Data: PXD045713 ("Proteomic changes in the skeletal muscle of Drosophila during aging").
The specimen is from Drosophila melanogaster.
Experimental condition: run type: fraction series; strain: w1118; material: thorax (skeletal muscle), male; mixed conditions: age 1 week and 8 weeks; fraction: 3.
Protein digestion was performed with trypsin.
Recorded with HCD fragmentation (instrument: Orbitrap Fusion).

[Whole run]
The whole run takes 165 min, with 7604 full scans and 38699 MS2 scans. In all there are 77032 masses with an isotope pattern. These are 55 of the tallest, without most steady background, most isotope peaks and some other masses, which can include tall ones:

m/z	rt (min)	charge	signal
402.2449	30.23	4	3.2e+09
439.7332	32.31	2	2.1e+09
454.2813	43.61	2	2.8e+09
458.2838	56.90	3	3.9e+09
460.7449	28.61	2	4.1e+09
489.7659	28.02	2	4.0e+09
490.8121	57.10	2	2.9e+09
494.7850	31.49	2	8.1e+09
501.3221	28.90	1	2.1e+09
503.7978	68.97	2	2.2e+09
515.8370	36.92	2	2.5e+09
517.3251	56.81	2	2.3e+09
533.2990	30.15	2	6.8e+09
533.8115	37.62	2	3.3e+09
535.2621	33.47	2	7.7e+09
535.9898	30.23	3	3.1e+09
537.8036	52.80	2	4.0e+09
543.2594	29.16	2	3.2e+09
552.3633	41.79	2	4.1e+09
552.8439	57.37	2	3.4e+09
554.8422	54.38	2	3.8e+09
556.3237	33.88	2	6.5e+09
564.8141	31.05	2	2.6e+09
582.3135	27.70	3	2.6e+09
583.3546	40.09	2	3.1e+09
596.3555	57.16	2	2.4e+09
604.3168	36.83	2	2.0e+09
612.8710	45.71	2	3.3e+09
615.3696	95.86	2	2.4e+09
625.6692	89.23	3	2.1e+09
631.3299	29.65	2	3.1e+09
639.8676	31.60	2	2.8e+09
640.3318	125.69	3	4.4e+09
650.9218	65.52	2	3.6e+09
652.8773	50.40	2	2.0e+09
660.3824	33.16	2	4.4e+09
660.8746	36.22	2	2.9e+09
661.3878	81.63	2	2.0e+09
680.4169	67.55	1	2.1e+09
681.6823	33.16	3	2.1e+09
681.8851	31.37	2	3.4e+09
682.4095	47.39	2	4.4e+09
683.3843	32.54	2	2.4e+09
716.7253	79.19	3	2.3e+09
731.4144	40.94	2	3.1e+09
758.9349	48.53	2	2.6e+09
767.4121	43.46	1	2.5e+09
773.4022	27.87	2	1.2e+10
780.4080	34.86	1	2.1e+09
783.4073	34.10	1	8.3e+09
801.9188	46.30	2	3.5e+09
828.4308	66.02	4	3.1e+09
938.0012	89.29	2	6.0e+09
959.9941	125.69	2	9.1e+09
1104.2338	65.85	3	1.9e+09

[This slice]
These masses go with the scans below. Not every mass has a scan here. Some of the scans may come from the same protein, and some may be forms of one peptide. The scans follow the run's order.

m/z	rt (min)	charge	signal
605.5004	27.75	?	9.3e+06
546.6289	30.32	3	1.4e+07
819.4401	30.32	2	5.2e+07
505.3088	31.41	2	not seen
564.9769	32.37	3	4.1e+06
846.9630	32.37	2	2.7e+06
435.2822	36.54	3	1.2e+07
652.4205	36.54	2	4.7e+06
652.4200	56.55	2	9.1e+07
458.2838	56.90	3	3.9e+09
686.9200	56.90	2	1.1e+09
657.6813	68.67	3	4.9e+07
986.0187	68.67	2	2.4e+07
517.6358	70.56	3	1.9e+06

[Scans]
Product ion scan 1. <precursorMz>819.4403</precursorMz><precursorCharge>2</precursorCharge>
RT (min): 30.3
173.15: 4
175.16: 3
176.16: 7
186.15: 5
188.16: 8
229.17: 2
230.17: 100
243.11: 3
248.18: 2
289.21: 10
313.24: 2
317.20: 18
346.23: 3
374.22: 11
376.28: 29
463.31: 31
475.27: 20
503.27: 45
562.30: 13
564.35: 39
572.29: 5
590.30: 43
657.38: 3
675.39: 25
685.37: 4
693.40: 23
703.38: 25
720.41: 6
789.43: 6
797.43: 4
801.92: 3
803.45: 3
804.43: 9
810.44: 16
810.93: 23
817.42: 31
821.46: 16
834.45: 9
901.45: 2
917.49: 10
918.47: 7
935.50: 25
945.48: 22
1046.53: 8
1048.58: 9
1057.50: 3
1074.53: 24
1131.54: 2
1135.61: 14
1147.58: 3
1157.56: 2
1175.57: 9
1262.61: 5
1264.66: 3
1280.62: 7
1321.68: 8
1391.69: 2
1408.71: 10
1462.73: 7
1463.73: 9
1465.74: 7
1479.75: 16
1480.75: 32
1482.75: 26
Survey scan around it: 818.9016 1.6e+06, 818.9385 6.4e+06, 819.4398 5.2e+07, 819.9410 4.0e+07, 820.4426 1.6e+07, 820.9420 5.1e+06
Top candidate: [+229.1629]-SGESLNQETSK[+229.1629]
P(correct): 99%
Assigned peaks: 230.17 (whole tag); 503.27 (b3); 590.30 (b4); 564.35 (y3); 463.31 (y2); 817.42 (b6); 376.28 (y1); 703.38 (b5); 675.39 (y4-18); 935.50 (y6); 1074.53 (b8); 810.93 (p-17(2+)); 693.40 (y4); 945.48 (b7); 475.27 (a3); 317.20 (b1); 821.46 (y5); 810.44 (p-18(2+)); 1135.61 (y8); 562.30 (a4); 374.22 (b2); 917.49 (y6-18); 289.21 (a1); 804.43 (y5-17); 1175.57 (b9); 1048.58 (y7); 1321.68 (y10); 1046.53 (a8); 918.47 (y6-17); 789.43 (a6); 1262.61 (b10); 572.29 (b4-18); 685.37 (b5-18); 803.45 (y5-18); 1147.58 (a9); 243.11 (internal NQ); 1057.50 (b8-17); 346.23 (a2); 1264.66 (y9); 1157.56 (b9-18)

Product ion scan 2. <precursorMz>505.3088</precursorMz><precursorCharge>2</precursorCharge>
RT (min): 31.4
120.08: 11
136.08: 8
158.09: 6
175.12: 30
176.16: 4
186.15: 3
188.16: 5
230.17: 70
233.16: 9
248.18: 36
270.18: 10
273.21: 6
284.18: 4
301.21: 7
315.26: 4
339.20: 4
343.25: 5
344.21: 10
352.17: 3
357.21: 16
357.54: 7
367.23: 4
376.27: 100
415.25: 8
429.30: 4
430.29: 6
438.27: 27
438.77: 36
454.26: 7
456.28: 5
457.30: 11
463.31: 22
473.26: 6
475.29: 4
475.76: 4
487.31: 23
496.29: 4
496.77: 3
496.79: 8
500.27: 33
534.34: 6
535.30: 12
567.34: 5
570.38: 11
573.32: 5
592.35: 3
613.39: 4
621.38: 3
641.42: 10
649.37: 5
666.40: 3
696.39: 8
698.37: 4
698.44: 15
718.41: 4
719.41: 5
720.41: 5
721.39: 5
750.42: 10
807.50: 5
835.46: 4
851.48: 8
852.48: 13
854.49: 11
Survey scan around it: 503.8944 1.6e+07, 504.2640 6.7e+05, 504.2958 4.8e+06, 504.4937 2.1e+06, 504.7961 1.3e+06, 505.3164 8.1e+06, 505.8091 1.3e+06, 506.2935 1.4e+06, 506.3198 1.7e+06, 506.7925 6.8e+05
Top candidate: [+229.1629]-NLLAGHR
P(correct): 98%
Assigned peaks: 230.17 (whole tag); 175.12 (y1); 698.44 (b5); 457.30 (b2); 570.38 (b3); 641.42 (b4); 344.21 (b1); 496.79 (p-17(2+)); 158.09 (y1-17); 649.37 (y6-17); 429.30 (a2); 666.40 (y6); 352.17 (y3-17)

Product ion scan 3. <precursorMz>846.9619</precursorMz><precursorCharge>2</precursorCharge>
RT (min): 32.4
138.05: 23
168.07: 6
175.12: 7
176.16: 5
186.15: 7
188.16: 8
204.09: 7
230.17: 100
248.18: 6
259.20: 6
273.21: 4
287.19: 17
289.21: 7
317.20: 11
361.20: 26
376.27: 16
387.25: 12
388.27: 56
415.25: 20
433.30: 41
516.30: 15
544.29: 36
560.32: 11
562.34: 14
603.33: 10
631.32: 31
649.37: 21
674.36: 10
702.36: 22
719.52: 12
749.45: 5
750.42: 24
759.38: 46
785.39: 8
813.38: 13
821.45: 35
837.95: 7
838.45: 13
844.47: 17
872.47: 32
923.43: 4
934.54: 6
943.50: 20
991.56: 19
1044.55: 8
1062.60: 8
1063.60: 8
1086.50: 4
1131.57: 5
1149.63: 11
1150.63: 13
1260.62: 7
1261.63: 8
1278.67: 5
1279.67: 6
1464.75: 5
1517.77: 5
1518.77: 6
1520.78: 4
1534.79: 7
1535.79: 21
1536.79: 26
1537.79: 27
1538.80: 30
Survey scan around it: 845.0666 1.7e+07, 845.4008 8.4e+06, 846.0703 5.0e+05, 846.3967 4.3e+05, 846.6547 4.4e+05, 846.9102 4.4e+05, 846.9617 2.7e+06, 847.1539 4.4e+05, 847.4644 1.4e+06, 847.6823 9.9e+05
Top candidate: [+229.1629]-GQESAGIATSEGK[+229.1629]
P(correct): 99%
Assigned peaks: 230.17 (whole tag); 759.38 (b6); 433.30 (y2); 544.29 (b3); 821.45 (y6); 872.47 (b7); 631.32 (b4); 750.42 (y5); 702.36 (b5); 649.37 (y4); 415.25 (b2); 943.50 (b8); 991.56 (y8); 844.47 (a7); 287.19 (b1); 376.27 (y1); 516.30 (a3); 562.34 (y3); 1150.63 (y10 M+1); 838.45 (p-17(2+)); 387.25 (a2); 1149.63 (y10); 674.36 (a5); 603.33 (a4); 1063.60 (y9 M+1); 1062.60 (y9); 1044.55 (b9); 1261.63 (b11 M+1); 1260.62 (b11); 837.95 (p-18(2+)); 934.54 (y7); 259.20 (a1); 1279.67 (y11 M+1); 1131.57 (b10); 1278.67 (y11)

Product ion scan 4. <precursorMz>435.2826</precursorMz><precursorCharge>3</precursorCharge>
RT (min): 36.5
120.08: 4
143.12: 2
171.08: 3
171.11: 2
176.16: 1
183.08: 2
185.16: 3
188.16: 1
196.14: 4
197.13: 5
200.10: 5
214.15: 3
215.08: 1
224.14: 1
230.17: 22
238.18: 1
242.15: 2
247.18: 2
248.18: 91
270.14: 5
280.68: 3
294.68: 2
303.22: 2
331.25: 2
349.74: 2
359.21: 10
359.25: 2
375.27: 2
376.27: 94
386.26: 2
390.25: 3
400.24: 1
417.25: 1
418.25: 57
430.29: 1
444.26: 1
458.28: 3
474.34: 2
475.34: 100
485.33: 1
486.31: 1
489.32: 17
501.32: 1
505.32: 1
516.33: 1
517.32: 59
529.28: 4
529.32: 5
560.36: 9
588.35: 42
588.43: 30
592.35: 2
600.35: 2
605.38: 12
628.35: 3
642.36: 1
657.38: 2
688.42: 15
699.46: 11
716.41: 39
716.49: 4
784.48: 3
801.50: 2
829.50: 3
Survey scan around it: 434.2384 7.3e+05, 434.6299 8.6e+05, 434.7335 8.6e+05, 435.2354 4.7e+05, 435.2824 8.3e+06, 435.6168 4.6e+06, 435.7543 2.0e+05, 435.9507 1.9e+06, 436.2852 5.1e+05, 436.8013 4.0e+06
Top candidate: [+229.1629]-STVAQIVK[+229.1629]
P(correct): 99%
Assigned peaks: 475.34 (y2); 376.27 (y1); 517.32 (b3); 418.25 (b2); 588.35 (b4); 716.41 (b5); 588.43 (y3); 230.17 (whole tag); 489.32 (a3); 688.42 (a5); 699.46 (y4-17); 560.36 (a4); 200.10 (internal AQ); 716.49 (y4); 214.15 (internal QI-28); 390.25 (a2); 829.50 (b6); 359.25 (y1-17); 171.11 (internal VA); 143.12 (internal VA-28); 242.15 (internal QI); 801.50 (a6); 400.24 (b2-18); 238.18 (y2(2+))

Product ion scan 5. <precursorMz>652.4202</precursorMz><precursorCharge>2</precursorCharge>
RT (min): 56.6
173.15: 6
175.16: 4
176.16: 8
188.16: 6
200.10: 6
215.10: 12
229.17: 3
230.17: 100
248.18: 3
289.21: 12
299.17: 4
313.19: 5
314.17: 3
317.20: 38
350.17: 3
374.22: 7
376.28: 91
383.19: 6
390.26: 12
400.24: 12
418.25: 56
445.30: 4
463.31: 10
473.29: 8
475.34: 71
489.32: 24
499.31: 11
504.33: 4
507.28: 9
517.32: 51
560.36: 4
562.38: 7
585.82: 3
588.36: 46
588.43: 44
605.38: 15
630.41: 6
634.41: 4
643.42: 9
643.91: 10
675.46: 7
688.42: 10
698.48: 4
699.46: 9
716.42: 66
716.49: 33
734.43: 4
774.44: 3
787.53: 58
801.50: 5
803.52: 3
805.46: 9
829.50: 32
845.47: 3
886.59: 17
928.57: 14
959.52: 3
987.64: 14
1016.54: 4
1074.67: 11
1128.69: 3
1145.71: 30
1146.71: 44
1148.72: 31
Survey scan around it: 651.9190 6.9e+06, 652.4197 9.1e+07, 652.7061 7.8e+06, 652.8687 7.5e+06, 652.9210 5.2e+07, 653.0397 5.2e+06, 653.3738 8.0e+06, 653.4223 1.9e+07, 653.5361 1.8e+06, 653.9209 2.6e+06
Same neutral mass as scan 4, at another charge, but 20 min later. Shared peaks include that scan's b3, b4, b5, b6, y1, y2, y3 and y4.
Top candidate: [+229.1629]-STVAQIVK[+229.1629]
P(correct): 99%
Assigned peaks: 230.17 (whole tag); 376.28 (y1); 475.34 (y2); 716.42 (b5); 787.53 (y5); 418.25 (b2); 517.32 (b3); 588.36 (b4); 588.43 (y3); 317.20 (b1); 716.49 (y4); 829.50 (b6); 489.32 (a3); 886.59 (y6); 987.64 (y7); 928.57 (b7); 400.24 (b2-18); 289.21 (a1); 390.26 (a2); 499.31 (b3-18); 688.42 (a5); 643.91 (p-17(2+)); 699.46 (y4-17); 643.42 (p-18(2+)); 200.10 (internal AQ); 313.19 (internal AQI); 801.50 (a6); 560.36 (a4); 299.17 (internal VAQ); 698.48 (y4-18)
Apparently also in the isolation window: [+229.1629]-YNPLGANGHQLVSK[+229.1629], 3+, precursor 652.71. Ions: 463.31 (y2); 507.28 (b2); 562.38 (y3); 675.46 (y4); 774.44 (b5); 803.52 (y5); 845.47 (b6); 959.52 (b7); 1016.54 (b8)

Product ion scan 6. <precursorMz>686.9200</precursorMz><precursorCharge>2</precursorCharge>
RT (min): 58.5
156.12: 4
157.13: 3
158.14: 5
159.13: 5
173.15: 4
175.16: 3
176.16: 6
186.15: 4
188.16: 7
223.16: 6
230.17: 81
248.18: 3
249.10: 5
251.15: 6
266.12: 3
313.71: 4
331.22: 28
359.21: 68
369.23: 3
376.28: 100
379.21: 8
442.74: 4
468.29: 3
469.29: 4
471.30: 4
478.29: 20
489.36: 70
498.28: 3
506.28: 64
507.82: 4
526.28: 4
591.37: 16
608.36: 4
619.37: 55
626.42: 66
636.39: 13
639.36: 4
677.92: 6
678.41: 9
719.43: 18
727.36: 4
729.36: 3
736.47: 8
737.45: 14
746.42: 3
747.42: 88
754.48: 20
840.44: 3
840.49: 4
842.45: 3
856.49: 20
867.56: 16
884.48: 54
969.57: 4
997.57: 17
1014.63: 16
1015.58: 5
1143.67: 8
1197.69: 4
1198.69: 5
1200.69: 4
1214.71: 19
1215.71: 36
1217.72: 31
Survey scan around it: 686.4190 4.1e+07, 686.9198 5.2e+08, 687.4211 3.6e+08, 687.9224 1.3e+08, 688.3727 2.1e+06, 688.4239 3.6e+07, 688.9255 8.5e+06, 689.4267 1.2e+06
Top candidate: [+229.1629]-EFLQHIK[+229.1629]
P(correct): 99%
Assigned peaks: 376.28 (y1); 747.42 (b4); 230.17 (whole tag); 489.36 (y2); 359.21 (b1); 626.42 (y3); 506.28 (b2); 619.37 (b3); 884.48 (b5); 331.22 (a1); 754.48 (y4); 856.49 (a5); 478.29 (a2); 719.43 (a4); 997.57 (b6); 591.37 (a3); 1014.63 (y6); 867.56 (y5); 737.45 (y4-17); 678.41 (p-17(2+)); 379.21 (internal LQH); 736.47 (y4-18); 677.92 (p-18(2+)); 223.16 (internal HI-28); 251.15 (internal HI); 969.57 (a6); 526.28 (internal FLQH); 507.82 (y6(2+)); 442.74 (b5(2+)); 266.12 (internal QH); 369.23 (y4-17(2+))

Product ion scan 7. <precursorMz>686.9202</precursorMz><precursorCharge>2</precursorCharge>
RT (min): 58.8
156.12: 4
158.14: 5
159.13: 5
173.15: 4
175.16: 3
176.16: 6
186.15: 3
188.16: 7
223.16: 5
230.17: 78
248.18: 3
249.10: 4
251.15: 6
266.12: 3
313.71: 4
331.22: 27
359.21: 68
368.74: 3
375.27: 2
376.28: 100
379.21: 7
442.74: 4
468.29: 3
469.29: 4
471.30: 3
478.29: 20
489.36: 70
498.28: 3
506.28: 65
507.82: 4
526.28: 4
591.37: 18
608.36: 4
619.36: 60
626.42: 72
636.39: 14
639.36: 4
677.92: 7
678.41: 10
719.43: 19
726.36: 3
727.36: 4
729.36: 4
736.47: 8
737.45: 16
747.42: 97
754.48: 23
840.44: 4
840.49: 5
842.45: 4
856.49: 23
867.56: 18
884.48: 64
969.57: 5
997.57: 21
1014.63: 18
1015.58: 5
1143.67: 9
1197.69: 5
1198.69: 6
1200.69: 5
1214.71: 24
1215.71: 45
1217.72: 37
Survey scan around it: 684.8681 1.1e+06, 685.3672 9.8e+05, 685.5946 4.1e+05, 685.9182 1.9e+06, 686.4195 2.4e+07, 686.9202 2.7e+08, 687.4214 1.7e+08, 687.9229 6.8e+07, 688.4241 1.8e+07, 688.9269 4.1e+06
Same precursor as scan 6 and at about the same time. Recurring here: that scan's b6, y1, y2, y3, y4, y5, y6 and y6(2+).
Top candidate: [+229.1629]-EFLQHIK[+229.1629]
P(correct): 99%
Assigned peaks: 376.28 (y1); 747.42 (b4); 230.17 (whole tag); 626.42 (y3); 489.36 (y2); 359.21 (b1); 506.28 (b2); 884.48 (b5); 619.36 (b3); 331.22 (a1); 856.49 (a5); 754.48 (y4); 997.57 (b6); 478.29 (a2); 719.43 (a4); 867.56 (y5); 1014.63 (y6); 591.37 (a3); 737.45 (y4-17); 678.41 (p-17(2+)); 736.47 (y4-18); 379.21 (internal LQH); 677.92 (p-18(2+)); 251.15 (internal HI); 969.57 (a6); 223.16 (internal HI-28); 526.28 (internal FLQH); 507.82 (y6(2+)); 442.74 (b5(2+)); 266.12 (internal QH)

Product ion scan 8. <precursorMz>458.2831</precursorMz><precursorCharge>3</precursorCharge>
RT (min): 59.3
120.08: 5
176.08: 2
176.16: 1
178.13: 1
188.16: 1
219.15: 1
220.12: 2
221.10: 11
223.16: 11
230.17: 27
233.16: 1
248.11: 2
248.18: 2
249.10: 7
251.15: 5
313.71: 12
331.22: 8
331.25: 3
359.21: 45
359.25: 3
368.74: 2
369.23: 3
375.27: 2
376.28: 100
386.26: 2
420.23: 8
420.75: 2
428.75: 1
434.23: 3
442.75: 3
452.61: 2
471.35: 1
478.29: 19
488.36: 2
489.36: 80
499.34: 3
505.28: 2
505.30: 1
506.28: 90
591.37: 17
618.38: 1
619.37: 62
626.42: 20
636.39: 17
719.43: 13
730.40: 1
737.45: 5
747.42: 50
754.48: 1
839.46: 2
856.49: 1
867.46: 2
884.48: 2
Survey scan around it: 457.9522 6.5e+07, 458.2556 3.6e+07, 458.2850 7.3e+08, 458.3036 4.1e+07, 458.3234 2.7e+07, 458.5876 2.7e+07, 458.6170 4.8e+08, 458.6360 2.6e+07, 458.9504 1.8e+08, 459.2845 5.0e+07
The same neutral mass as scan 7, in a different charge state. The peaks in common include that scan's b3, b4, b5, b5(2+), y1, y2, y3 and y4.
Top candidate: [+229.1629]-EFLQHIK[+229.1629]
P(correct): 99%
Assigned peaks: 376.28 (y1); 506.28 (b2); 489.36 (y2); 619.37 (b3); 747.42 (b4); 359.21 (b1); 230.17 (whole tag); 626.42 (y3); 478.29 (a2); 591.37 (a3); 719.43 (a4); 313.71 (y3(2+)); 223.16 (internal HI-28); 331.22 (a1); 120.08 (immonium F); 737.45 (y4-17); 251.15 (internal HI); 442.75 (b5(2+)); 359.25 (y1-17); 434.23 (b5-17(2+)); 369.23 (y4-17(2+)); 452.61 (p-17(3+)); 884.48 (b5); 867.46 (b5-17); 754.48 (y4); 856.49 (a5); 471.35 (y2-18); 730.40 (b4-17)

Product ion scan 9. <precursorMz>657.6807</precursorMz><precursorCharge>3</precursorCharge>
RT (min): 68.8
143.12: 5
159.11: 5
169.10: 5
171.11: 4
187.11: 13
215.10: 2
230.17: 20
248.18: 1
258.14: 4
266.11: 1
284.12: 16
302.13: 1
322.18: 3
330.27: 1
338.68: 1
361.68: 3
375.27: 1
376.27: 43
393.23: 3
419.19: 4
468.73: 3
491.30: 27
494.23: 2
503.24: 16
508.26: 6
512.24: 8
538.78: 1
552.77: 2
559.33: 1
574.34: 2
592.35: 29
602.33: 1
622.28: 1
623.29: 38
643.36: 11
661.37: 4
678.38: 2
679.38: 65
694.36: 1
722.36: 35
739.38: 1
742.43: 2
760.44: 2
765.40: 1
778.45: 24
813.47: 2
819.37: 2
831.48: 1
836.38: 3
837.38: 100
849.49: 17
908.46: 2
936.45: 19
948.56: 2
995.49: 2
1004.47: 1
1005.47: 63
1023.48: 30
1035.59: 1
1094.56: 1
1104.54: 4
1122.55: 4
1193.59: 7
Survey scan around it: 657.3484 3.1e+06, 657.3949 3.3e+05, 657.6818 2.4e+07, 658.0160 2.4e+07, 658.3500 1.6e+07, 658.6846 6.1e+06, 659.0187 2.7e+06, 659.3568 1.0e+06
Top candidate: [+229.1629]-YDDVDVSVAVSTDK[+229.1629]
P(correct): 99%
Assigned peaks: 837.38 (b5); 679.38 (y4); 1005.47 (b7-18); 376.27 (y1); 623.29 (b3); 722.36 (b4); 1023.48 (b7); 592.35 (y3); 491.30 (y2); 778.45 (y5); 230.17 (whole tag); 936.45 (b6); 849.49 (y6); 284.12 (internal DVS-18); 187.11 (internal VS); 1193.59 (b9); 508.26 (b2); 169.10 (internal VS-18); 143.12 (internal VA-28); 159.11 (internal VS-28); 1122.55 (b8); 661.37 (y4-18); 258.14 (internal SVA); 171.11 (internal VA); 1104.54 (b8-18); 393.23 (b1); 995.49 (a7); 574.34 (y3-18); 819.37 (b5-18); 215.10 (internal DV); 908.46 (a6); 760.44 (y5-18); 948.56 (y7); 831.48 (y6-18); 1094.56 (a8); 1035.59 (y8); 694.36 (a4); 302.13 (internal DVS)

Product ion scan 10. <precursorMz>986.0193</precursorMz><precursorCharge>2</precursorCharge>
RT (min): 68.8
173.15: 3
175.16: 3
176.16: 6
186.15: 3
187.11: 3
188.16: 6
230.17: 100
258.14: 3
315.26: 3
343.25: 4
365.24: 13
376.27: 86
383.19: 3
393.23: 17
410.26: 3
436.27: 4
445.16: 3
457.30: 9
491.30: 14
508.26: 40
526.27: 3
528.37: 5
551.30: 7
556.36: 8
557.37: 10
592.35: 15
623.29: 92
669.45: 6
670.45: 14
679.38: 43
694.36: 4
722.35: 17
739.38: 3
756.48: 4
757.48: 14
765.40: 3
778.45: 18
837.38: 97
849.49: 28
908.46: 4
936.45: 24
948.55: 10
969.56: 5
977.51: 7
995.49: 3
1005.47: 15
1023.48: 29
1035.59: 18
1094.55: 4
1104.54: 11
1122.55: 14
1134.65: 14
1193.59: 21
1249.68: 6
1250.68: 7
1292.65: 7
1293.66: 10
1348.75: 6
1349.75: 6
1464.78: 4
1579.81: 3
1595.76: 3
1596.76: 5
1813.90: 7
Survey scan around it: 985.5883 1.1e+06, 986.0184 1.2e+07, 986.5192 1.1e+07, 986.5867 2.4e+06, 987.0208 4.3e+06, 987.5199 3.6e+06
Same neutral mass as scan 9, in a different charge state and at about the same time. Recurring here: that scan's y1, y2, y3, y4, y5, y6, y7 and y8.
Top candidate: [+229.1629]-YDDVDVSVAVSTDK[+229.1629]
P(correct): 99%
Assigned peaks: 230.17 (whole tag); 837.38 (b5); 623.29 (b3); 376.27 (y1); 679.38 (y4); 508.26 (b2); 1023.48 (b7); 849.49 (y6); 936.45 (b6); 1193.59 (b9); 778.45 (y5); 1035.59 (y8); 393.23 (b1); 722.35 (b4); 1005.47 (b7-18); 592.35 (y3); 1122.55 (b8); 491.30 (y2); 1134.65 (y9); 365.24 (a1); 1104.54 (b8-18); 1293.66 (b10 M+1); 948.55 (y7); 1292.65 (b10); 1250.68 (y10 M+1); 1349.75 (y11 M+1); 1249.68 (y10); 1348.75 (y11); 1596.76 (b13 M+1); 1094.55 (a8); 908.46 (a6); 694.36 (a4); 995.49 (a7); 258.14 (internal SVA); 445.16 (internal DDVD); 1595.76 (b13); 187.11 (internal VS)

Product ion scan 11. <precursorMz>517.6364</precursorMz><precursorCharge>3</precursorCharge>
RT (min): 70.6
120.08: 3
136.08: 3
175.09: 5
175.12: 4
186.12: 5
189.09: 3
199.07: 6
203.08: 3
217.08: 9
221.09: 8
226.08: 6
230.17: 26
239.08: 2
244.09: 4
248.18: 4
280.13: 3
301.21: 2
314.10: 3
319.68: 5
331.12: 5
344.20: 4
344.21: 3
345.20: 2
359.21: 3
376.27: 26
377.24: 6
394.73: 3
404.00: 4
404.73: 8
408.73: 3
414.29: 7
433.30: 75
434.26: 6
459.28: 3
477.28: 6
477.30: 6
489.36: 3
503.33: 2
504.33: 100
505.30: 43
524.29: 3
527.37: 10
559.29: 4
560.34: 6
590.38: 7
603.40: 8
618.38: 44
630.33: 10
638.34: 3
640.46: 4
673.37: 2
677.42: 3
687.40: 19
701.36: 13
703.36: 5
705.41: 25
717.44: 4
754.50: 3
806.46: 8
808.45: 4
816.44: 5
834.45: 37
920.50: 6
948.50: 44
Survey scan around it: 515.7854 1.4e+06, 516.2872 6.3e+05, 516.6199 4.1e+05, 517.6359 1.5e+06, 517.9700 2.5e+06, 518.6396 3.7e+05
Top candidate: [+229.1629]-FGALSENVAGK[+229.1629]
P(correct): 99%
Assigned peaks: 504.33 (y3); 433.30 (y2); 948.50 (b7); 618.38 (b4); 505.30 (b3); 834.45 (b6); 230.17 (whole tag); 376.27 (y1); 705.41 (b5); 687.40 (b5-18); 217.08 (internal SE); 806.46 (a6); 603.40 (y4); 590.38 (a4); 434.26 (b2); 920.50 (a7); 226.08 (internal EN-18); 199.07 (internal SE-18); 477.30 (a3); 377.24 (b1); 816.44 (b6-18); 331.12 (internal SEN); 717.44 (y5); 244.09 (internal EN); 677.42 (a5); 120.08 (immonium F); 189.09 (internal SE-28)

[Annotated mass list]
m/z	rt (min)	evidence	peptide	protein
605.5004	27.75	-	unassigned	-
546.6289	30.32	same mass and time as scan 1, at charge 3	[+229.1629]-SGESLNQETSK[+229.1629]	RE08455p (Q8MS45)
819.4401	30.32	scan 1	[+229.1629]-SGESLNQETSK[+229.1629]	RE08455p (Q8MS45)
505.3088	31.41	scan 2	[+229.1629]-NLLAGHR	RE08455p (Q8MS45)
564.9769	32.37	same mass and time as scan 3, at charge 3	[+229.1629]-GQESAGIATSEGK[+229.1629]	Prat
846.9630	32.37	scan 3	[+229.1629]-GQESAGIATSEGK[+229.1629]	Prat
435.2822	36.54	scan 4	[+229.1629]-STVAQIVK[+229.1629]	blw
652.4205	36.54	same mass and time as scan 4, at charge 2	[+229.1629]-STVAQIVK[+229.1629]	blw
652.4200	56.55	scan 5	[+229.1629]-STVAQIVK[+229.1629]	blw
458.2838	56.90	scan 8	[+229.1629]-EFLQHIK[+229.1629]	blw
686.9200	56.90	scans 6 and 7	[+229.1629]-EFLQHIK[+229.1629]	blw
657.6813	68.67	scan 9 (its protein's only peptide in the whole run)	[+229.1629]-YDDVDVSVAVSTDK[+229.1629]	Dlat (rests on one peptide)
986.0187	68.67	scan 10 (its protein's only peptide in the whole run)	[+229.1629]-YDDVDVSVAVSTDK[+229.1629]	Dlat (rests on one peptide)
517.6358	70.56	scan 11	[+229.1629]-FGALSENVAGK[+229.1629]	Prat

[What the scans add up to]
- Scans 1 and 2: 2 peptides of RE08455p (CG4752, Q8MS45). These scans cover residues 684-690 and 1266-1276 of its 1294 residues.
- Scans 3 and 11: 2 peptides of Amidophosphoribosyltransferase (Prat, Q27601). These scans cover residues 86-98 and 414-424 of its 546 residues.
- Scans 4, 5, 6, 7 and 8: 2 peptides of ATP synthase subunit alpha, mitochondrial (blw, P35381). These scans cover residues 253-260 and 509-515 of its 552 residues.